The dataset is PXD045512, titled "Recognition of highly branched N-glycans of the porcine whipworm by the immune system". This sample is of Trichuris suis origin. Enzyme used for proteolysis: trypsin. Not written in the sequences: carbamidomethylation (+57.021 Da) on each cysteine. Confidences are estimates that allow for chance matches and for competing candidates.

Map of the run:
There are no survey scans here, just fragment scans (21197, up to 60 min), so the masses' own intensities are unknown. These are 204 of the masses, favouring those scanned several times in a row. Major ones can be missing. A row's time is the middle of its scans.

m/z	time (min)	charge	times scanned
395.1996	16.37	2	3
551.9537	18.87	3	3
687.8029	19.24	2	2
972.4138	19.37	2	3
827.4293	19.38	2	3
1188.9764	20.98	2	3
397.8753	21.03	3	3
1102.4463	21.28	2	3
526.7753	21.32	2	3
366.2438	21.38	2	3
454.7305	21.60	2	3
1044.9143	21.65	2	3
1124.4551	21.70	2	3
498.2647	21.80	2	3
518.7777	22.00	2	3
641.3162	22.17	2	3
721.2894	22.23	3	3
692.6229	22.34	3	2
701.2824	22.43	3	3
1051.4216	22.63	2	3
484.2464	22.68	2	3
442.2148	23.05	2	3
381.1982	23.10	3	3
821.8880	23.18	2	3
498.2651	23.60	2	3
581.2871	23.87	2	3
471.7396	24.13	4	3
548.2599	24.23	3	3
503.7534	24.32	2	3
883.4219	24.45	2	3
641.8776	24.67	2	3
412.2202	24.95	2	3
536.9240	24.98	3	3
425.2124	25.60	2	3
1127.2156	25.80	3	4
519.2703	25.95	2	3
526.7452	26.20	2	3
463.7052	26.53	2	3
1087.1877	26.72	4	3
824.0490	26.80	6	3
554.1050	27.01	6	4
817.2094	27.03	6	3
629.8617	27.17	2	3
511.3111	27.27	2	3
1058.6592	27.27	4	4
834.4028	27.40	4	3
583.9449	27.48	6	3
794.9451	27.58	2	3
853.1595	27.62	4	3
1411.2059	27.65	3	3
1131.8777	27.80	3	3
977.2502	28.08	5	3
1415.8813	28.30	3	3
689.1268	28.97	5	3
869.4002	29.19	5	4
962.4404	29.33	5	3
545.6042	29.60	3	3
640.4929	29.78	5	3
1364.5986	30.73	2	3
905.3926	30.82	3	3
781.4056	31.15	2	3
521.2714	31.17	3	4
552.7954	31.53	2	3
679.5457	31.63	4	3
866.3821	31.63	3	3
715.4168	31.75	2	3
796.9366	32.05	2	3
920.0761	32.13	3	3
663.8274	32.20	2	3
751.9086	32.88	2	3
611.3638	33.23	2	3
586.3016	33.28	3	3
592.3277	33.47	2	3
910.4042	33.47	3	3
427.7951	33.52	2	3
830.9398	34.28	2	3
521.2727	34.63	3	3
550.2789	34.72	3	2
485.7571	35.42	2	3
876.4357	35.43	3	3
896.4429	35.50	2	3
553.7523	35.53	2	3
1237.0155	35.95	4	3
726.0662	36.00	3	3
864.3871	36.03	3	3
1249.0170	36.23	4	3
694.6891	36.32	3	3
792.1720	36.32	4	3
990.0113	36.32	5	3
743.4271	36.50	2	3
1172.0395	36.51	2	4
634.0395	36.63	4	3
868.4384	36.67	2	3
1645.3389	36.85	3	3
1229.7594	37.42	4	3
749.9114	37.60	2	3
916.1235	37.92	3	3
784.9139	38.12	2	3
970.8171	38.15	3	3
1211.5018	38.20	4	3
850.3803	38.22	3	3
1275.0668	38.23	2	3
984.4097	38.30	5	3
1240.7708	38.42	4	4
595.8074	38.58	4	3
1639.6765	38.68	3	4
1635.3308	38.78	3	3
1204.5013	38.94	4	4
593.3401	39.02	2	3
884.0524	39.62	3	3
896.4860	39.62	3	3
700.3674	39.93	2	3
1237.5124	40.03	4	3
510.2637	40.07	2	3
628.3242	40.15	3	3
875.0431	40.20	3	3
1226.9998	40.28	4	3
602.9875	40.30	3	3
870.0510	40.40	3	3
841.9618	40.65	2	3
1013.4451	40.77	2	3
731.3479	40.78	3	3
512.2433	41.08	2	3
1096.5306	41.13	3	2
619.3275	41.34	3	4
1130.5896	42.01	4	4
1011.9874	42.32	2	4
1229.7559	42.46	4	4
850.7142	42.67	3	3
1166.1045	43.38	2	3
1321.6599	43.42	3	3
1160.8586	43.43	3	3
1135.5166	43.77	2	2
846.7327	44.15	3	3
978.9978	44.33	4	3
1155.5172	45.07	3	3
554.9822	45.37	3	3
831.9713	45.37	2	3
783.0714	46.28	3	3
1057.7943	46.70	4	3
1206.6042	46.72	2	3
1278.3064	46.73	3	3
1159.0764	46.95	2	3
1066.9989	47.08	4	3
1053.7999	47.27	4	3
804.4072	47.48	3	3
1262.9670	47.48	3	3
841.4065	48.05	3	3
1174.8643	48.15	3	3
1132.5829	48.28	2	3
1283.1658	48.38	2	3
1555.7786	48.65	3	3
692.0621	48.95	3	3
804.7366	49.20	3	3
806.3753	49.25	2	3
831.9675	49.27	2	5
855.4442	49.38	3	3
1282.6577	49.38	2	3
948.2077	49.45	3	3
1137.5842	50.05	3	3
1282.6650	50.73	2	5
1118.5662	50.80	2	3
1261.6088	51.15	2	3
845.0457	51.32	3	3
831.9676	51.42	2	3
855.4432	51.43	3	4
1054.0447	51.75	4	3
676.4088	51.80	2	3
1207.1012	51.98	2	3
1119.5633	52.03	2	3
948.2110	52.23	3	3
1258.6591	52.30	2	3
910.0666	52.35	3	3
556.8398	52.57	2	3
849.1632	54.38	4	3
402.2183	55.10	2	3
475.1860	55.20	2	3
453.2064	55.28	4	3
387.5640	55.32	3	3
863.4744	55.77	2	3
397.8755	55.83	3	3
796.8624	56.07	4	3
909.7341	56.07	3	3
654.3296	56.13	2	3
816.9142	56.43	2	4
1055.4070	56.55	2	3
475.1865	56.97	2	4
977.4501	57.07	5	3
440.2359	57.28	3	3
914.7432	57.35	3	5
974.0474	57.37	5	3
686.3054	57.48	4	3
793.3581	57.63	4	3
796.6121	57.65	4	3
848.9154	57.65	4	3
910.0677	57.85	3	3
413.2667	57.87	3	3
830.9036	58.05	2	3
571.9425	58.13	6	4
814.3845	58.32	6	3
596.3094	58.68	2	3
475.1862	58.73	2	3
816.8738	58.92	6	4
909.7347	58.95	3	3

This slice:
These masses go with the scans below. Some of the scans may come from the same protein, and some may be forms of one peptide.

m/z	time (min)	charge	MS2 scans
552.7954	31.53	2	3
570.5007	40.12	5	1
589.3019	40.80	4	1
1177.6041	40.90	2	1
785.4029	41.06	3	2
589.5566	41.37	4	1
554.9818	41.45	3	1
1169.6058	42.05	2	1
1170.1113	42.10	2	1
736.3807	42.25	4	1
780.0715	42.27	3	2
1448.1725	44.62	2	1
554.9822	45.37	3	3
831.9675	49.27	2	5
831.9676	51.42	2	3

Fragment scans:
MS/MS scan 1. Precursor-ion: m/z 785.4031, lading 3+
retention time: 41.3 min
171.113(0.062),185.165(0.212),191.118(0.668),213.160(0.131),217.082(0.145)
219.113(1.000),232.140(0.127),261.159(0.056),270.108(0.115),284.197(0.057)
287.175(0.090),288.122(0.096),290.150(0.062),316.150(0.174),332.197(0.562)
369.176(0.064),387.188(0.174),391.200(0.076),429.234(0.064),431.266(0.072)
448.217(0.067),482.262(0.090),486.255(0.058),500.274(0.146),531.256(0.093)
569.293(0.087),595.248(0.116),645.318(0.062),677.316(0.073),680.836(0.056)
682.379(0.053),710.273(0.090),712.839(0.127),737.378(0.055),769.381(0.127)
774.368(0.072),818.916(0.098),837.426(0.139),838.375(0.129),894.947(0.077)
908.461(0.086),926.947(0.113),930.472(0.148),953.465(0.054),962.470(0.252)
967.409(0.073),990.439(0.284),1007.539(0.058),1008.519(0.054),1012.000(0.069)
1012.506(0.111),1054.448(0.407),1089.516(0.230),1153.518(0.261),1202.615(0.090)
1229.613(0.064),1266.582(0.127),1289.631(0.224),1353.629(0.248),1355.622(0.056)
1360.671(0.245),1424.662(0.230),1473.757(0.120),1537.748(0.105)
Peaks accounted for:
  171.113 VA internal
  185.165 LV-CO internal
  191.118 a2
  213.160 LV internal
  217.082 SE internal
  219.113 b2
  232.140 y2
  261.159 FL internal
  270.108 ASE-H2O internal
  284.197 LVA internal
  288.122 ASE internal
  316.150 SEV internal
  332.197 b3
  387.188 VASE internal
  429.234 SEVL internal
  431.266 b4
  448.217 y4
  531.256 y5-CH4SO
  595.248 y5
  645.318 y12-CH4SO++
  677.316 y12++
  680.836 y13-CH4SO++
  710.273 y6
  712.839 y13++
  737.378 y14-CH4SO++
  769.381 y14++
  818.916 y15++
  838.375 y7
  894.947 y17-CH4SO++
  926.947 y17++
  930.472 y18-CH4SO++
  953.465 y18-H2O++
  962.470 y18++
  967.409 y8
  1012.000 y19++
  1012.506 y19++ isotope
  1054.448 y9
  1089.516 y10-CH4SO
  1153.518 y10
  1266.582 y11
  1289.631 y12-CH4SO
  1353.629 y12
  1360.671 y13-CH4SO
  1424.662 y13
  1473.757 y14-CH4SO
  1537.748 y14
Ranked matches:
- AFLVASEVLASLVSEKDM(ox)SEGR, 0.99
Protein: Malic enzyme (M514_03287, A0A085NL52)

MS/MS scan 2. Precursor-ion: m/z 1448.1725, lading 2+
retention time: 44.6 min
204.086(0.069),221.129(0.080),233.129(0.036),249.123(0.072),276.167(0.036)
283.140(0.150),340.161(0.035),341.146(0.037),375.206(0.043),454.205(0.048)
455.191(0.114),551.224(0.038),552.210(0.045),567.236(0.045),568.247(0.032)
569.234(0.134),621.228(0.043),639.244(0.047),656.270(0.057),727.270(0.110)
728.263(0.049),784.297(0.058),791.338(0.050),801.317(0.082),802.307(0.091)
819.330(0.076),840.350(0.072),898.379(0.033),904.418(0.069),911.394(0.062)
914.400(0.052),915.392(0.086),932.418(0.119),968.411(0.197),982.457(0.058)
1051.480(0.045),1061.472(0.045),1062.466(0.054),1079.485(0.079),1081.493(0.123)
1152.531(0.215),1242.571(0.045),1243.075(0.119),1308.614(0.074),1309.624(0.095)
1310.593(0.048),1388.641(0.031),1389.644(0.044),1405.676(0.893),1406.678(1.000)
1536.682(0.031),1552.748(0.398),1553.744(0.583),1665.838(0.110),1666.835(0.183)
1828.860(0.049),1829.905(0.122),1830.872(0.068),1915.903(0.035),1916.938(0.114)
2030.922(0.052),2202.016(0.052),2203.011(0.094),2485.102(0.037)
Peaks accounted for:
  221.129 a2
  249.123 b2
  276.167 y2
  283.140 PGQ internal
  340.161 PGQG internal
  454.205 PGQGN internal
  567.236 y4
  569.234 PGQGNN(deam) internal
  727.270 y5
  840.350 y6
  911.394 y7
  968.411 y8
  1081.493 y9
  1152.531 y10
  1242.571 y23++
  1243.075 y23++ isotope
  1308.614 y12
  1309.624 y12 isotope
  1388.641 y13-NH3
  1389.644 y13-NH3 isotope
  1405.676 y13
  1406.678 y13 isotope
  1552.748 y14
  1553.744 y14 isotope
  1665.838 y15
  1666.835 y15 isotope
  1828.860 y16
  1915.903 y17
  2030.922 y18
  2202.016 y20
  2203.011 y20 isotope
Ranked matches:
- TFYPGQGNN(deam)SYIFPGVALGAICCMTR, 0.65
- TFYPGQGN(deam)NSYIFPGVALGAICCMTR, 0.25
Protein: Malic enzyme (M514_03287, A0A085NL52)

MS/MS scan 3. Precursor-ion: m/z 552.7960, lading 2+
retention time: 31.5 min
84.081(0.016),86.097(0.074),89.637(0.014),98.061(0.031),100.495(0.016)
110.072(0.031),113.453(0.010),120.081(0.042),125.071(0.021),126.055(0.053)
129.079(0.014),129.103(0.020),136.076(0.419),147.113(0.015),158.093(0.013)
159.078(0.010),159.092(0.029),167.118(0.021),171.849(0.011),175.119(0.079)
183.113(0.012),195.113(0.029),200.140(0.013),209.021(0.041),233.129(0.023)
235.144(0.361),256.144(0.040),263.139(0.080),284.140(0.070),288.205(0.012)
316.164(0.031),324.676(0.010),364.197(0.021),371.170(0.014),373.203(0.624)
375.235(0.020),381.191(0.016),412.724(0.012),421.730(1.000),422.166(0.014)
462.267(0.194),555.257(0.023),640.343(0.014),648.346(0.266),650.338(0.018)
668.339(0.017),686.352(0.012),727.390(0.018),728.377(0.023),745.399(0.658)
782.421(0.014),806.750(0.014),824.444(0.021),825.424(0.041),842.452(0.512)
Peaks accounted for:
  86.097 imm. L/I
  136.076 imm. Y
  158.093 y1-NH3
  159.092 imm. W
  167.118 PP-CO internal
  175.119 y1
  195.113 PP internal
  235.144 a2
  256.144 PW-CO internal
  263.139 b2
  284.140 PW internal
  288.205 y2
  316.164 y5-NH3++
  324.676 y5++
  364.197 y6-H2O++
  371.170 PWS internal
  373.203 y6++
  375.235 y3
  381.191 PPW internal
  412.724 y7-H2O++
  421.730 y7++
  462.267 y4
  555.257 PPWSS internal
  648.346 y5
  668.339 PPWSSI internal
  727.390 y6-H2O
  728.377 y6-NH3
  745.399 y6
  824.444 y7-H2O
  825.424 y7-NH3
  842.452 y7
Ranked matches:
- VYPPWSSIR, 0.99
Protein: Malic enzyme (M514_03287, A0A085NL52)

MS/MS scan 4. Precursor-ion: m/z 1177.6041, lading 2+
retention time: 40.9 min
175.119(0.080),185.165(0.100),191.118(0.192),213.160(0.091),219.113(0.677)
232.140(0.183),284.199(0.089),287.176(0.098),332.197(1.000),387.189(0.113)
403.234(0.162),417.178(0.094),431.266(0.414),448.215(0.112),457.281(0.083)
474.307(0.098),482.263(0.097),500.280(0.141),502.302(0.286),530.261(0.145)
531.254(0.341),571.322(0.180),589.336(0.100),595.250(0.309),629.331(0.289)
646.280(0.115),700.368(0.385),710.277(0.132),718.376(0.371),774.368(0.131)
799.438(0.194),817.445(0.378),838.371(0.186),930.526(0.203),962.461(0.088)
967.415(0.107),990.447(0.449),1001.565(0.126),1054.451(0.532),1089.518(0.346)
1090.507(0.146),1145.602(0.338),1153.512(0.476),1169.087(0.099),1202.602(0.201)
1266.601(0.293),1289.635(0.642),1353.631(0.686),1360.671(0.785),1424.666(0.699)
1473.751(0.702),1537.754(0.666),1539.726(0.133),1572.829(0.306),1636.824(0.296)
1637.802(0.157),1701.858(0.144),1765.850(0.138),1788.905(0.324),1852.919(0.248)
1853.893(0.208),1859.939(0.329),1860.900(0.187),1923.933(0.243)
The same neutral mass as scan 1, in a different charge state and at about the same time. Shared peaks include that scan's y8, y9, y10, y11, y12, y13, y14 and y18++.
Peaks accounted for:
  175.119 y1
  185.165 LV-CO internal
  191.118 a2
  213.160 LV internal
  219.113 b2
  232.140 y2
  284.199 LVA internal
  332.197 b3
  387.189 VASE internal
  431.266 b4
  448.215 y4
  474.307 a5
  502.302 b5
  531.254 y5-CH4SO
  571.322 b6-H2O
  589.336 b6
  595.250 y5
  646.280 y6-CH4SO
  700.368 b7-H2O
  710.277 y6
  718.376 b7
  799.438 b8-H2O
  817.445 b8
  838.371 y7
  930.526 b9
  962.461 y18++
  967.415 y8
  990.447 y9-CH4SO
  1001.565 b10
  1054.451 y9
  1089.518 y10-CH4SO
  1145.602 precursor-CH4SO++
  1153.512 y10
  1169.087 precursor-NH3++
  1202.602 y11-CH4SO
  1266.601 y11
  1289.635 y12-CH4SO
  1353.631 y12
  1360.671 y13-CH4SO
  1424.666 y13
  1473.751 y14-CH4SO
  1537.754 y14
  1572.829 y15-CH4SO
  1636.824 y15
  1701.858 y16-CH4SO
  1765.850 y16
  1788.905 y17-CH4SO
  1859.939 y18-CH4SO
  1923.933 y18
Ranked matches:
- AFLVASEVLASLVSEKDM(ox)SEGR, 0.99
Protein: Malic enzyme (M514_03287, A0A085NL52)

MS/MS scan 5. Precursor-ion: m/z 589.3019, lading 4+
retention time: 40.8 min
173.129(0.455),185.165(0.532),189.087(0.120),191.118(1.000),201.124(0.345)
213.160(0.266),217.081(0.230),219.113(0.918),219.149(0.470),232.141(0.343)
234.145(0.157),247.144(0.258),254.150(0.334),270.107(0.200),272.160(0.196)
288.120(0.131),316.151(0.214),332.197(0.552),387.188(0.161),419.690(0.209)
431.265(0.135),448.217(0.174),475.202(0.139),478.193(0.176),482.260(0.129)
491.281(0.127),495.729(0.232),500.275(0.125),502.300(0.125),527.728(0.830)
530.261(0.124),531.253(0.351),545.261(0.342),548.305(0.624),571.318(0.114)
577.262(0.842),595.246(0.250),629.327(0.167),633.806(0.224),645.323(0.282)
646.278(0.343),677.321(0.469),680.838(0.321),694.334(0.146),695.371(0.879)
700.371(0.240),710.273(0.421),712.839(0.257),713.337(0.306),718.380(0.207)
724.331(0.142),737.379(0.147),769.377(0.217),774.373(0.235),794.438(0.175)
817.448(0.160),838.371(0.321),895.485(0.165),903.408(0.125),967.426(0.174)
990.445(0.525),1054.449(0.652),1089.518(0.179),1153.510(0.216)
Same neutral mass as scan 1, in a different charge state. Shared peaks include that scan's y6, y7, y8, y9, y10, y12++, y13++ and y14++.
Peaks accounted for:
  173.129 SL-CO internal
  185.165 LV-CO internal
  189.087 SE-CO internal
  191.118 a2
  201.124 SL internal
  213.160 LV internal
  217.081 SE internal
  219.113 b2
  232.141 y2
  254.150 LAS-H2O internal
  270.107 ASE-H2O internal
  272.160 LAS internal
  288.120 ASE internal
  316.151 SEV internal
  332.197 b3
  387.188 VASE internal
  419.690 y7++
  431.265 b4
  448.217 y4
  475.202 y8-H2O++
  495.729 y9-CH4SO++
  502.300 b5
  527.728 y9++
  531.253 y5-CH4SO
  545.261 y10-CH4SO++
  571.318 b6-H2O
  577.262 y10++
  595.246 y5
  633.806 y11++
  645.323 y12-CH4SO++
  646.278 y6-CH4SO
  677.321 y12++
  680.838 y13-CH4SO++
  700.371 b7-H2O
  710.273 y6
  712.839 y13++
  713.337 y13++ isotope
  718.380 b7
  737.379 y14-CH4SO++
  769.377 y14++
  774.373 y7-CH4SO
  817.448 b8
  838.371 y7
  967.426 y8
  990.445 y9-CH4SO
  1054.449 y9
  1089.518 y10-CH4SO
  1153.510 y10
Ranked matches:
- AFLVASEVLASLVSEKDM(ox)SEGR, 0.99
Protein: Malic enzyme (M514_03287, A0A085NL52)

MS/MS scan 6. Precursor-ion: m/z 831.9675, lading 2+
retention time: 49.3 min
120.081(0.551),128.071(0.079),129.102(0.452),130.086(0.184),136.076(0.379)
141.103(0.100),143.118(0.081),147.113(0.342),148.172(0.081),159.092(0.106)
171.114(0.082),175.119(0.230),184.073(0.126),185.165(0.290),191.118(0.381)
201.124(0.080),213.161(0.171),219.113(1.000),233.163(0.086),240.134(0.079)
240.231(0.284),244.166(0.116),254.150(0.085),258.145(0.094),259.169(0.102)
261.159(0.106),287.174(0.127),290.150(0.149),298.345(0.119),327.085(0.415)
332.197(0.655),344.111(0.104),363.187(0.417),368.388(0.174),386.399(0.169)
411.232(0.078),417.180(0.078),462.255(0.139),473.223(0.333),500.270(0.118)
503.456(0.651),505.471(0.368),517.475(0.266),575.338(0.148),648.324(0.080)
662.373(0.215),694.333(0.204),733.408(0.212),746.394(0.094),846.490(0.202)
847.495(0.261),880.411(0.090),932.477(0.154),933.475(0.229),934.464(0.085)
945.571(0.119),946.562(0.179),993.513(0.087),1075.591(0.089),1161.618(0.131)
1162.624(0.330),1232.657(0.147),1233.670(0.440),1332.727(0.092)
Relative to scan 5, this peptide measures about 691.26 Da lighter. Recurring here: scan 5's b2 and b3. Moved by the same mass: that scan's y7 to 147.113 (y1 here), y9 to 363.187 (y3 here), y10 to 462.255 (y4 here).
Peaks accounted for:
  120.081 imm. F
  129.102 y1-H2O
  130.086 y1-NH3
  147.113 y1
  191.118 a2
  219.113 b2
  258.145 y2-H2O
  332.197 b3
  363.187 y3
  462.255 y4
  575.338 y5
  662.373 y6
  733.408 y7
  846.490 y8
  945.571 y9
  1161.618 y11
  1232.657 y12
Ranked matches:
- AFLVASEVLASLVSEK, 0.99
Protein: Malic enzyme (M514_03287, A0A085NL52)

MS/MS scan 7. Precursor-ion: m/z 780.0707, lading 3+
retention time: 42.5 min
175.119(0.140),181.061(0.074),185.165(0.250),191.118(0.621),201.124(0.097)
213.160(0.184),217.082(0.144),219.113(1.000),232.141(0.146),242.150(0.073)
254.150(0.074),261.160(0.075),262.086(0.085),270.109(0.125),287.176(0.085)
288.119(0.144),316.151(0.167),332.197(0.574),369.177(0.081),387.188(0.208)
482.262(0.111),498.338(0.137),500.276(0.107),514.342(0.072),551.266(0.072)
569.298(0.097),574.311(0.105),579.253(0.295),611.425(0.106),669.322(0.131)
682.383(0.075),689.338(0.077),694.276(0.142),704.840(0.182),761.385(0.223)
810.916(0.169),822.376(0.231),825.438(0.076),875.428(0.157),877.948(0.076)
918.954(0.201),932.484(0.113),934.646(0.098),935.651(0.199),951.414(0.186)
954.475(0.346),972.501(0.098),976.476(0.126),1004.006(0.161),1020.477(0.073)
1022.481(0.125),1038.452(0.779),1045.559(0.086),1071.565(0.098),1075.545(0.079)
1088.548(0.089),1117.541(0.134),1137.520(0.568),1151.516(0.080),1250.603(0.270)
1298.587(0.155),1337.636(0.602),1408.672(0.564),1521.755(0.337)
Relative to scan 5, the neutral mass is about 15.99 Da lighter. The peaks in common include scan 5's b2, b3 and y2. Moved by the same mass: that scan's y5 to 579.253, y6 to 694.276, y7 to 822.376, y9 to 1038.452, y10 to 1137.520.
Peaks accounted for:
  175.119 y1
  185.165 LV-CO internal
  191.118 a2
  201.124 SL internal
  213.160 LV internal
  217.082 SE internal
  219.113 b2
  232.141 y2
  261.160 FL internal
  270.109 ASE-H2O internal
  288.119 ASE internal
  316.151 SEV internal
  332.197 b3
  387.188 VASE internal
  579.253 y5
  669.322 y12++
  694.276 y6
  704.840 y13++
  761.385 y14++
  810.916 y15++
  822.376 y7
  918.954 y17++
  951.414 y8
  954.475 y18++
  1004.006 y19++
  1038.452 y9
  1137.520 y10
  1250.603 y11
  1337.636 y12
  1408.672 y13
  1521.755 y14
Ranked matches:
- AFLVASEVLASLVSEKDMSEGR, 0.99
Protein: Malic enzyme (M514_03287, A0A085NL52)
Probably co-isolated: NM(ox)FEFWDWVGGR/2 at m/z 780.34, with b2 262.086, y5 574.311, y6 689.338, y8 1022.481, y10 1298.587

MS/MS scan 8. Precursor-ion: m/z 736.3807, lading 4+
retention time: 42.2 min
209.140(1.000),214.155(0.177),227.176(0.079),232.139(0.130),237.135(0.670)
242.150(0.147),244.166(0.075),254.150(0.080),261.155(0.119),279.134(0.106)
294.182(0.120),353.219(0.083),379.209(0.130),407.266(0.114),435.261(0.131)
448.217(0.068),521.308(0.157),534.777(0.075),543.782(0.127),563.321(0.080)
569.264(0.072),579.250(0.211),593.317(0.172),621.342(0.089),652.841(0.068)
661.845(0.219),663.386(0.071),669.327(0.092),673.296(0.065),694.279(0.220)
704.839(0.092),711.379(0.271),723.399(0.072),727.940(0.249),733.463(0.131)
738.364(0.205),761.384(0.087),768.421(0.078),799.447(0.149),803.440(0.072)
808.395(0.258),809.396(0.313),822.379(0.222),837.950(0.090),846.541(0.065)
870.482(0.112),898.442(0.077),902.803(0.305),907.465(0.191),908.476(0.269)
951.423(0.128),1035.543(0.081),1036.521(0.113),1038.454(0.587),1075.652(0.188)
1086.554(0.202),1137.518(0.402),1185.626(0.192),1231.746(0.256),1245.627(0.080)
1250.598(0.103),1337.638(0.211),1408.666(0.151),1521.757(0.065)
Against scan 7, this peptide measures about 604.30 Da heavier. Shared peaks include scan 7's y10, y11, y12, y12++, y13, y13++, y14 and y14++.
Peaks accounted for:
  209.140 a2
  232.139 y2
  237.135 b2
  448.217 y4
  569.264 y10++
  579.250 y5
  652.841 b12-H2O++
  661.845 b12++
  669.327 y12++
  694.279 y6
  704.839 y13++
  711.379 b13++
  761.384 y14++
  803.440 b15++
  822.379 y7
  837.950 b16-H2O++
  902.803 y25+++
  951.423 y8
  1038.454 y9
  1137.518 y10
  1250.598 y11
  1337.638 y12
  1408.666 y13
  1521.757 y14
Ranked matches:
- HVPDRAFLVASEVLASLVSEKDMSEGR, 0.99
Protein: Malic enzyme (M514_03287, A0A085NL52)

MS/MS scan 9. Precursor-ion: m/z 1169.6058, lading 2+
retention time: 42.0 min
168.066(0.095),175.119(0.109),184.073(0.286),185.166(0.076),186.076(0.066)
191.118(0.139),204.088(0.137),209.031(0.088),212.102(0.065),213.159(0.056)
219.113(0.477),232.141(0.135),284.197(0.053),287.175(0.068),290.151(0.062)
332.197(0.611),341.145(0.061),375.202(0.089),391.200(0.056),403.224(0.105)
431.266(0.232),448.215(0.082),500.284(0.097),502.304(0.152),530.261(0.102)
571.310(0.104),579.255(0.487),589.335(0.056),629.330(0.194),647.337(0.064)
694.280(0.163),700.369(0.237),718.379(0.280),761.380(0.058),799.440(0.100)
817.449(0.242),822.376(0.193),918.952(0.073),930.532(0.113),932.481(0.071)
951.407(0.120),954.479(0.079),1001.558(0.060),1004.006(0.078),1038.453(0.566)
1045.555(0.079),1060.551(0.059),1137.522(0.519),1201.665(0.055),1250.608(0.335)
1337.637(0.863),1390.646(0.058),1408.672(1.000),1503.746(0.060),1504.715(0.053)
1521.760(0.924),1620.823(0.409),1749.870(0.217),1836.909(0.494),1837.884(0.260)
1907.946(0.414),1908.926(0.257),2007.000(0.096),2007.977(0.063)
Same neutral mass as scan 7, at another charge and at about the same time. Recurring here: scan 7's y11, y12, y13, y14, y14++, y17++, y18++ and y19++.
Peaks accounted for:
  175.119 y1
  185.166 LV-CO internal
  191.118 a2
  213.159 LV internal
  219.113 b2
  232.141 y2
  284.197 LVA internal
  332.197 b3
  431.266 b4
  448.215 y4
  502.304 b5
  579.255 y5
  589.335 b6
  694.280 y6
  700.369 b7-H2O
  718.379 b7
  761.380 y14++
  799.440 b8-H2O
  817.449 b8
  822.376 y7
  918.952 y17++
  930.532 b9
  954.479 y18++
  1001.558 b10
  1004.006 y19++
  1038.453 y9
  1060.551 y20++
  1137.522 y10
  1250.608 y11
  1337.637 y12
  1390.646 y13-H2O
  1408.672 y13
  1503.746 y14-H2O
  1504.715 y14-NH3
  1521.760 y14
  1620.823 y15
  1749.870 y16
  1836.909 y17
  1907.946 y18
  2007.000 y19
Ranked matches:
- AFLVASEVLASLVSEKDMSEGR, 0.99
Protein: Malic enzyme (M514_03287, A0A085NL52)

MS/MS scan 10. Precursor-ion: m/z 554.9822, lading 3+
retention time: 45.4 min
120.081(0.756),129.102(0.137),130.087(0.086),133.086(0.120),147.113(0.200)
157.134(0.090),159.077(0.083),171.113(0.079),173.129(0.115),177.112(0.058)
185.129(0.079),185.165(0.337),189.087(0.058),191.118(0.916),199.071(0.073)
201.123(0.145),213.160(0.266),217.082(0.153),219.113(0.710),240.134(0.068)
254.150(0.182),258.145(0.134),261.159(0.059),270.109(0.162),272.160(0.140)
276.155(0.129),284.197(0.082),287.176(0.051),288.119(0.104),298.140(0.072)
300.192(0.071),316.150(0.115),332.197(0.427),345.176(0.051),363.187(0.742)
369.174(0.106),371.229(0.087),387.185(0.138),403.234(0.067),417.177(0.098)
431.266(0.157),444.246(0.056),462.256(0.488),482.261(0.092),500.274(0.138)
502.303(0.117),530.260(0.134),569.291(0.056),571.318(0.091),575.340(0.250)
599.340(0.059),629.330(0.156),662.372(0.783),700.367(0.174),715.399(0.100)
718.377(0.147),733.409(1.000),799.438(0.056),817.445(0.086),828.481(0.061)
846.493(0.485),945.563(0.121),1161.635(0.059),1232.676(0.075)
The same neutral mass as scan 6, in a different charge state, but 4 min earlier. Shared peaks include scan 6's y4, y5, y6, y7, y8, y9, y11 and y12.
Peaks accounted for:
  120.081 imm. F
  129.102 y1-H2O
  130.087 y1-NH3
  147.113 y1
  157.134 LA-CO internal
  159.077 AS internal
  171.113 VA internal
  173.129 SL-CO internal
  185.129 LA internal
  185.165 LV-CO internal
  189.087 SE-CO internal
  191.118 a2
  199.071 SE-H2O internal
  201.123 SL internal
  213.160 LV internal
  217.082 SE internal
  219.113 b2
  254.150 LAS-H2O internal
  258.145 y2-H2O
  261.159 FL internal
  270.109 ASE-H2O internal
  272.160 LAS internal
  276.155 y2
  284.197 LVA internal
  288.119 ASE internal
  298.140 SEV-H2O internal
  300.192 SLV internal
  316.150 SEV internal
  332.197 b3
  345.176 y3-H2O
  363.187 y3
  371.229 LVAS internal
  387.185 VASE internal
  431.266 b4
  444.246 y4-H2O
  462.256 y4
  502.303 b5
  575.340 y5
  662.372 y6
  700.367 b7-H2O
  715.399 y7-H2O
  718.377 b7
  733.409 y7
  799.438 b8-H2O
  817.445 b8
  828.481 y8-H2O
  846.493 y8
  945.563 y9
  1161.635 y11
  1232.676 y12
Ranked matches:
- AFLVASEVLASLVSEK, 0.99
Protein: Malic enzyme (M514_03287, A0A085NL52)

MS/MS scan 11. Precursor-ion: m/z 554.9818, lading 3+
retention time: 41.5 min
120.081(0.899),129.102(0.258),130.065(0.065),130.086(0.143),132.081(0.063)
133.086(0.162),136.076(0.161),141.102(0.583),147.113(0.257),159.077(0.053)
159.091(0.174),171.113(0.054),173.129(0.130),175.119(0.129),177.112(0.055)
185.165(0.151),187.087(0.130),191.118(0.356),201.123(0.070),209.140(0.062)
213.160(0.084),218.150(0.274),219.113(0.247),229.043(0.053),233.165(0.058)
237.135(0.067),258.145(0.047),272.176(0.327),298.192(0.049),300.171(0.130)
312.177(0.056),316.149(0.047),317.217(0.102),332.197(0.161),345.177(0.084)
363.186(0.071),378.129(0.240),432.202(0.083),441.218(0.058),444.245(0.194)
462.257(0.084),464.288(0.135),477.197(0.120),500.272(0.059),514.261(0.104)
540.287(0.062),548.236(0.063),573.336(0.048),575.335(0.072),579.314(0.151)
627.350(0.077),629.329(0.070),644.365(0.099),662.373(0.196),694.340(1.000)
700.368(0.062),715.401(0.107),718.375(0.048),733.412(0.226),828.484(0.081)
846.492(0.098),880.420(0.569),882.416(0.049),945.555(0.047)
The same precursor as scan 10, but 4 min earlier. The peaks in common include scan 10's y1, y3, y4, y5, y6, y7, y8 and y9.
Peaks accounted for:
  120.081 imm. F
  129.102 y1-H2O
  130.086 y1-NH3
  147.113 y1
  191.118 a2
  219.113 b2
  258.145 y2-H2O
  316.149 SEV internal
  332.197 b3
  345.177 y3-H2O
  363.186 y3
  444.245 y4-H2O
  462.257 y4
  575.335 y5
  644.365 y6-H2O
  662.373 y6
  700.368 b7-H2O
  715.401 y7-H2O
  718.375 b7
  733.412 y7
  828.484 y8-H2O
  846.492 y8
  945.555 y9
Ranked matches:
- AFLVASEVLASLVSEK, 0.99
Protein: Malic enzyme (M514_03287, A0A085NL52)

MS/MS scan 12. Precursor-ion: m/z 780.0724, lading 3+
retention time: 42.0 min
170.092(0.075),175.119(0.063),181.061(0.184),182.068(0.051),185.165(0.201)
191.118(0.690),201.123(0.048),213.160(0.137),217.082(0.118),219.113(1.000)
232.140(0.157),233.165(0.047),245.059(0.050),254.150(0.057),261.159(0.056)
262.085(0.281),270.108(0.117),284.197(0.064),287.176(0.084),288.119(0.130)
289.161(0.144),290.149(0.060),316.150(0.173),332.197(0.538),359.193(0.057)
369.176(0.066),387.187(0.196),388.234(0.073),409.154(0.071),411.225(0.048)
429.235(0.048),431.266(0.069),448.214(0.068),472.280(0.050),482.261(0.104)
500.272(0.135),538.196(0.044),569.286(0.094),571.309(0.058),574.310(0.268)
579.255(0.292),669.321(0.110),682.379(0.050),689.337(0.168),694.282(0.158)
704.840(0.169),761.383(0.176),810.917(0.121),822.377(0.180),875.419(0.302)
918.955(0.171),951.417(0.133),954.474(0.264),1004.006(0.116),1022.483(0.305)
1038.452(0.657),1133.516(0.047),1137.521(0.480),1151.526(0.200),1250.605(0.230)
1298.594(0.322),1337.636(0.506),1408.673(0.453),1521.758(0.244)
Same neutral mass as scan 9, at another charge and at about the same time. Shared peaks include that scan's y11, y12, y13, y14, y14++, y17++, y18++ and y19++.
Peaks accounted for:
  175.119 y1
  185.165 LV-CO internal
  191.118 a2
  201.123 SL internal
  213.160 LV internal
  217.082 SE internal
  219.113 b2
  232.140 y2
  233.165 FL-CO internal
  261.159 FL internal
  270.108 ASE-H2O internal
  284.197 LVA internal
  288.119 ASE internal
  316.150 SEV internal
  332.197 b3
  387.187 VASE internal
  429.235 SEVL internal
  431.266 b4
  448.214 y4
  579.255 y5
  669.321 y12++
  694.282 y6
  704.840 y13++
  761.383 y14++
  810.917 y15++
  822.377 y7
  918.955 y17++
  951.417 y8
  954.474 y18++
  1004.006 y19++
  1038.452 y9
  1137.521 y10
  1250.605 y11
  1337.636 y12
  1408.673 y13
  1521.758 y14
Ranked matches:
- AFLVASEVLASLVSEKDMSEGR, 0.99
Protein: Malic enzyme (M514_03287, A0A085NL52)
Probably co-isolated: NM(ox)FEFWDWVGGR/2 at m/z 780.34, with b2 262.085, y3 289.161, b3 409.154, b4 538.196, y5 574.310, y6 689.337, y7 875.419, y8 1022.483, y9 1151.526, y10 1298.594

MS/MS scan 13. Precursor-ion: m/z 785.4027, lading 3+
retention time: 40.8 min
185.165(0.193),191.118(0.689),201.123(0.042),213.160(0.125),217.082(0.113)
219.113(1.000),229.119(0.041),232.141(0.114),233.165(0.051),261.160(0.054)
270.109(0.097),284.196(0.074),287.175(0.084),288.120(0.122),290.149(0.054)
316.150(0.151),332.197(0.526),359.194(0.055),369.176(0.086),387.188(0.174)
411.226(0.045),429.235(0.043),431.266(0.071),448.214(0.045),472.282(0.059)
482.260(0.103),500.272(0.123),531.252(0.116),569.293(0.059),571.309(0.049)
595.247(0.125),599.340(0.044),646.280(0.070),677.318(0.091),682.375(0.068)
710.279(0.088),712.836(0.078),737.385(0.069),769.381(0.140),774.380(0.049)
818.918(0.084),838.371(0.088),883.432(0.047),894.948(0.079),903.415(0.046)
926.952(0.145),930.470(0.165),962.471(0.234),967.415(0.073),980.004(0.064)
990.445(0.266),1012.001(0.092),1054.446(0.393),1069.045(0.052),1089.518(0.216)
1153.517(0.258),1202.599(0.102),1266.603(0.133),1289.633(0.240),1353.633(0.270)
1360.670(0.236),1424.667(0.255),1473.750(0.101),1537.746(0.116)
Same precursor as scan 1. Recurring here: that scan's y13, y13++, y14, y14++, y15++, y17++, y18++ and y19++.
Peaks accounted for:
  185.165 LV-CO internal
  191.118 a2
  201.123 SL internal
  213.160 LV internal
  217.082 SE internal
  219.113 b2
  229.119 EV internal
  232.141 y2
  233.165 FL-CO internal
  261.160 FL internal
  270.109 ASE-H2O internal
  284.196 LVA internal
  288.120 ASE internal
  316.150 SEV internal
  332.197 b3
  387.188 VASE internal
  429.235 SEVL internal
  431.266 b4
  448.214 y4
  531.252 y5-CH4SO
  595.247 y5
  646.280 y6-CH4SO
  677.318 y12++
  710.279 y6
  712.836 y13++
  737.385 y14-CH4SO++
  769.381 y14++
  818.918 y15++
  838.371 y7
  883.432 y16++
  894.948 y17-CH4SO++
  903.415 y8-CH4SO
  926.952 y17++
  930.470 y18-CH4SO++
  962.471 y18++
  967.415 y8
  980.004 y19-CH4SO++
  990.445 y9-CH4SO
  1012.001 y19++
  1054.446 y9
  1089.518 y10-CH4SO
  1153.517 y10
  1202.599 y11-CH4SO
  1266.603 y11
  1289.633 y12-CH4SO
  1353.633 y12
  1360.670 y13-CH4SO
  1424.667 y13
  1473.750 y14-CH4SO
  1537.746 y14
Ranked matches:
- AFLVASEVLASLVSEKDM(ox)SEGR, 0.99
Protein: Malic enzyme (M514_03287, A0A085NL52)

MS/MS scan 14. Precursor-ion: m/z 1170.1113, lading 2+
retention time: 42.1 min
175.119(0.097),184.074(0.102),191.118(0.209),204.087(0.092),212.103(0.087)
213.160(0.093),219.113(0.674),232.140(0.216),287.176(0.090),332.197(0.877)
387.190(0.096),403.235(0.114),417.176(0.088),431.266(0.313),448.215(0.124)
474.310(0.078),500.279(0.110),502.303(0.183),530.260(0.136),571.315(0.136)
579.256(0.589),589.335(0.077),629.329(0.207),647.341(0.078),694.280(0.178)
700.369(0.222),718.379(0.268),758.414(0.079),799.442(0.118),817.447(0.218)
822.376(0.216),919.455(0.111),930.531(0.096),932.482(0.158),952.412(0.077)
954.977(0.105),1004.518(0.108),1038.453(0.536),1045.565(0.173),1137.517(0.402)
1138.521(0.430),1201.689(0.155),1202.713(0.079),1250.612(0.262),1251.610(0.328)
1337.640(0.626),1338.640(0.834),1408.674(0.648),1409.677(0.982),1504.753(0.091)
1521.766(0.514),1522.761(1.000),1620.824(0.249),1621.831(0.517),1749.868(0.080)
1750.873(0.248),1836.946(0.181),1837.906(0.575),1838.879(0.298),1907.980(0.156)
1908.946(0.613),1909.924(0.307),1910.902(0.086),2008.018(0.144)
Peaks accounted for:
  175.119 y1
  191.118 a2
  213.160 LV internal
  219.113 b2
  232.140 y2
  332.197 b3
  387.190 VASE internal
  431.266 b4
  448.215 y4
  474.310 a5
  502.303 b5
  579.256 y5
  589.335 b6
  694.280 y6
  700.369 b7-H2O
  718.379 b7
  799.442 b8-H2O
  817.447 b8
  822.376 y7
  930.531 b9
  1038.453 y9
  1137.517 y10
  1138.521 y10 isotope
  1201.689 b12
  1250.612 y11
  1251.610 y11 isotope
  1337.640 y12
  1338.640 y12 isotope
  1408.674 y13
  1409.677 y13 isotope
  1521.766 y14
  1522.761 y14 isotope
  1620.824 y15
  1621.831 y15 isotope
  1749.868 y16
  1750.873 y16 isotope
Ranked matches:
- AFLVASEVLASLVSEKDMSEGR isolated at M+1, 0.99
Protein: Malic enzyme (M514_03287, A0A085NL52)

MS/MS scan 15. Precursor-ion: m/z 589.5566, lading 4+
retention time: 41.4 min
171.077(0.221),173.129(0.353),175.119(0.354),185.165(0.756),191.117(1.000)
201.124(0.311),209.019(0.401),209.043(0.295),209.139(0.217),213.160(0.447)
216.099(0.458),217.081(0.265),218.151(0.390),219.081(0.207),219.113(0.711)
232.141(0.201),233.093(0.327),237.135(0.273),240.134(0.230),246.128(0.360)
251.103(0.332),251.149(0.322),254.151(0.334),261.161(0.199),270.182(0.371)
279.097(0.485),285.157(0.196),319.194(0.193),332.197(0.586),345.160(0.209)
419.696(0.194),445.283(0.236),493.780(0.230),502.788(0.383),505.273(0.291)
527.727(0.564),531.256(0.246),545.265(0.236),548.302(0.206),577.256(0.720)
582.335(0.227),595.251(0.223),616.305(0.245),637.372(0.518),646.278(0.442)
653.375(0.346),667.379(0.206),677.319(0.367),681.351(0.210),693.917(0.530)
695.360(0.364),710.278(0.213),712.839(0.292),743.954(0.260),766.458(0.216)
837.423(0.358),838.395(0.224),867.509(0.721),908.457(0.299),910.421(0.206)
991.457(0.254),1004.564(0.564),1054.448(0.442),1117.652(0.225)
Peaks accounted for:
  175.119 y1
  191.117 a2
  216.099 y4-NH3++
  219.113 b2
  232.141 y2
  332.197 b3
  527.727 y9++
  531.256 y5-CH4SO
  545.265 y10-CH4SO++
  577.256 y10++
  595.251 y5
  646.278 y6-CH4SO
  677.319 y12++
  710.278 y6
  712.839 y13++
  1054.448 y9
Ranked matches:
- AFLVASEVLASLVSEKDM(ox)SEGR isolated at M+1, 0.99
Protein: Malic enzyme (M514_03287, A0A085NL52)

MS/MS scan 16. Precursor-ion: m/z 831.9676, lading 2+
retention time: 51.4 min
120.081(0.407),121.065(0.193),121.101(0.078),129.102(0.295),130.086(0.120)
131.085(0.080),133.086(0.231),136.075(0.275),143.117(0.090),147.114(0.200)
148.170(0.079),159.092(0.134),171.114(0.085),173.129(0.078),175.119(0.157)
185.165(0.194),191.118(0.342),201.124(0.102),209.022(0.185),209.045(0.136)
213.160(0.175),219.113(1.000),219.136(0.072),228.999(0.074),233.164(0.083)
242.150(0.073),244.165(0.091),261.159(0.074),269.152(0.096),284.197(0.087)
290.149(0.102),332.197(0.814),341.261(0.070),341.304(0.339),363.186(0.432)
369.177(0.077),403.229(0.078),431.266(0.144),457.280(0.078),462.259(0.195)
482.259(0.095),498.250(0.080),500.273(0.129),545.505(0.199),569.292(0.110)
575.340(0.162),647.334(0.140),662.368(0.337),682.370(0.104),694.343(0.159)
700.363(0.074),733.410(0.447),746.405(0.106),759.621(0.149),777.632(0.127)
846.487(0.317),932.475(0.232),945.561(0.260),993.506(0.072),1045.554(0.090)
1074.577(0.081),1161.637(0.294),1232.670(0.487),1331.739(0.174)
Same precursor as scan 6, but 2 min later. The peaks in common include that scan's y4, y5, y6, y7, y8, y9, y11 and y12.
Peaks accounted for:
  120.081 imm. F
  129.102 y1-H2O
  130.086 y1-NH3
  143.117 VA-CO internal
  147.114 y1
  171.114 VA internal
  173.129 SL-CO internal
  185.165 LV-CO internal
  191.118 a2
  201.124 SL internal
  213.160 LV internal
  219.113 b2
  233.164 FL-CO internal
  261.159 FL internal
  284.197 LVA internal
  332.197 b3
  363.186 y3
  431.266 b4
  462.259 y4
  575.340 y5
  662.368 y6
  700.363 b7-H2O
  733.410 y7
  846.487 y8
  945.561 y9
  1161.637 y11
  1232.670 y12
  1331.739 y13
Ranked matches:
- AFLVASEVLASLVSEK, 0.99
Protein: Malic enzyme (M514_03287, A0A085NL52)

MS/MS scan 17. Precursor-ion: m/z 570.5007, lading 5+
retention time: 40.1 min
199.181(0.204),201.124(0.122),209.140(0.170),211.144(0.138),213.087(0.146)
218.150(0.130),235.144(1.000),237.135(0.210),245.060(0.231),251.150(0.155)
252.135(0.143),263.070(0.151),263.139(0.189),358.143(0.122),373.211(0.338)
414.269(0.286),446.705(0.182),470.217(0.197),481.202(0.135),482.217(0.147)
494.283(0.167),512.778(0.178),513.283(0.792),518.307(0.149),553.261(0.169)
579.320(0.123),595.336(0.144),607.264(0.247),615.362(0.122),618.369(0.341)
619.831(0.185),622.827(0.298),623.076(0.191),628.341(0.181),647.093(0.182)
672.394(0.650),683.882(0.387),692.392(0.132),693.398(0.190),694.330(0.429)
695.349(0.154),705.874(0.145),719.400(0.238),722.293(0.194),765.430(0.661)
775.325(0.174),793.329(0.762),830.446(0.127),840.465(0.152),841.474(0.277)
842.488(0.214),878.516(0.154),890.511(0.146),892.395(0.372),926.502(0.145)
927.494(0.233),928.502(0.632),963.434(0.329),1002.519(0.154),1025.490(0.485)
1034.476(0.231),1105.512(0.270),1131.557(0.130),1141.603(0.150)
Peaks accounted for:
  235.144 a2
  263.139 b2
  446.705 y7++
  482.217 y8++
  553.261 y10++
  607.264 y4
  722.293 y5
  775.325 y6-H2O
  793.329 y6
  892.395 y7
  963.434 y8
  1034.476 y9
  1105.512 y10
Ranked matches:
- VYPPWSSIRDISVKIAAAVADHCYK isolated at M+2, 0.90
Protein: Malic enzyme (M514_03287, A0A085NL52)

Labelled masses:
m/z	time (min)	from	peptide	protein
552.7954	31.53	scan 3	VYPPWSSIR	Malic enzyme (A0A085NL52)
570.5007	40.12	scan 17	VYPPWSSIRDISVKIAAAVADHCYK isolated at M+2	Malic enzyme (A0A085NL52)
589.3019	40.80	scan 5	AFLVASEVLASLVSEKDM(ox)SEGR	Malic enzyme (A0A085NL52)
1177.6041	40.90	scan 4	AFLVASEVLASLVSEKDM(ox)SEGR	Malic enzyme (A0A085NL52)
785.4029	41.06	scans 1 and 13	AFLVASEVLASLVSEKDM(ox)SEGR	Malic enzyme (A0A085NL52)
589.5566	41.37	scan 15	AFLVASEVLASLVSEKDM(ox)SEGR isolated at M+1	Malic enzyme (A0A085NL52)
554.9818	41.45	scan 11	AFLVASEVLASLVSEK	Malic enzyme (A0A085NL52)
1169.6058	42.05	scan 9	AFLVASEVLASLVSEKDMSEGR	Malic enzyme (A0A085NL52)
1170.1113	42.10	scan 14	AFLVASEVLASLVSEKDMSEGR isolated at M+1	Malic enzyme (A0A085NL52)
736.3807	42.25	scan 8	HVPDRAFLVASEVLASLVSEKDMSEGR	Malic enzyme (A0A085NL52)
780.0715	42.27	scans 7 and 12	AFLVASEVLASLVSEKDMSEGR	Malic enzyme (A0A085NL52)
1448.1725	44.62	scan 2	TFYPGQGNN(deam)SYIFPGVALGAICCMTR (site uncertain)	Malic enzyme (A0A085NL52)
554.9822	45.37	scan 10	AFLVASEVLASLVSEK	Malic enzyme (A0A085NL52)
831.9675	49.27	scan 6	AFLVASEVLASLVSEK	Malic enzyme (A0A085NL52)
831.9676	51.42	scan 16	AFLVASEVLASLVSEK	Malic enzyme (A0A085NL52)

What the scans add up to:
- Scans 1, 2, 3, 4, 5, 6, 7, 8, 9, 10, 11, 12, 13, 14, 15, 16 and 17: 6 peptides of Malic enzyme (M514_03287, A0A085NL52). These scans cover residues 474-551 of its 591 residues.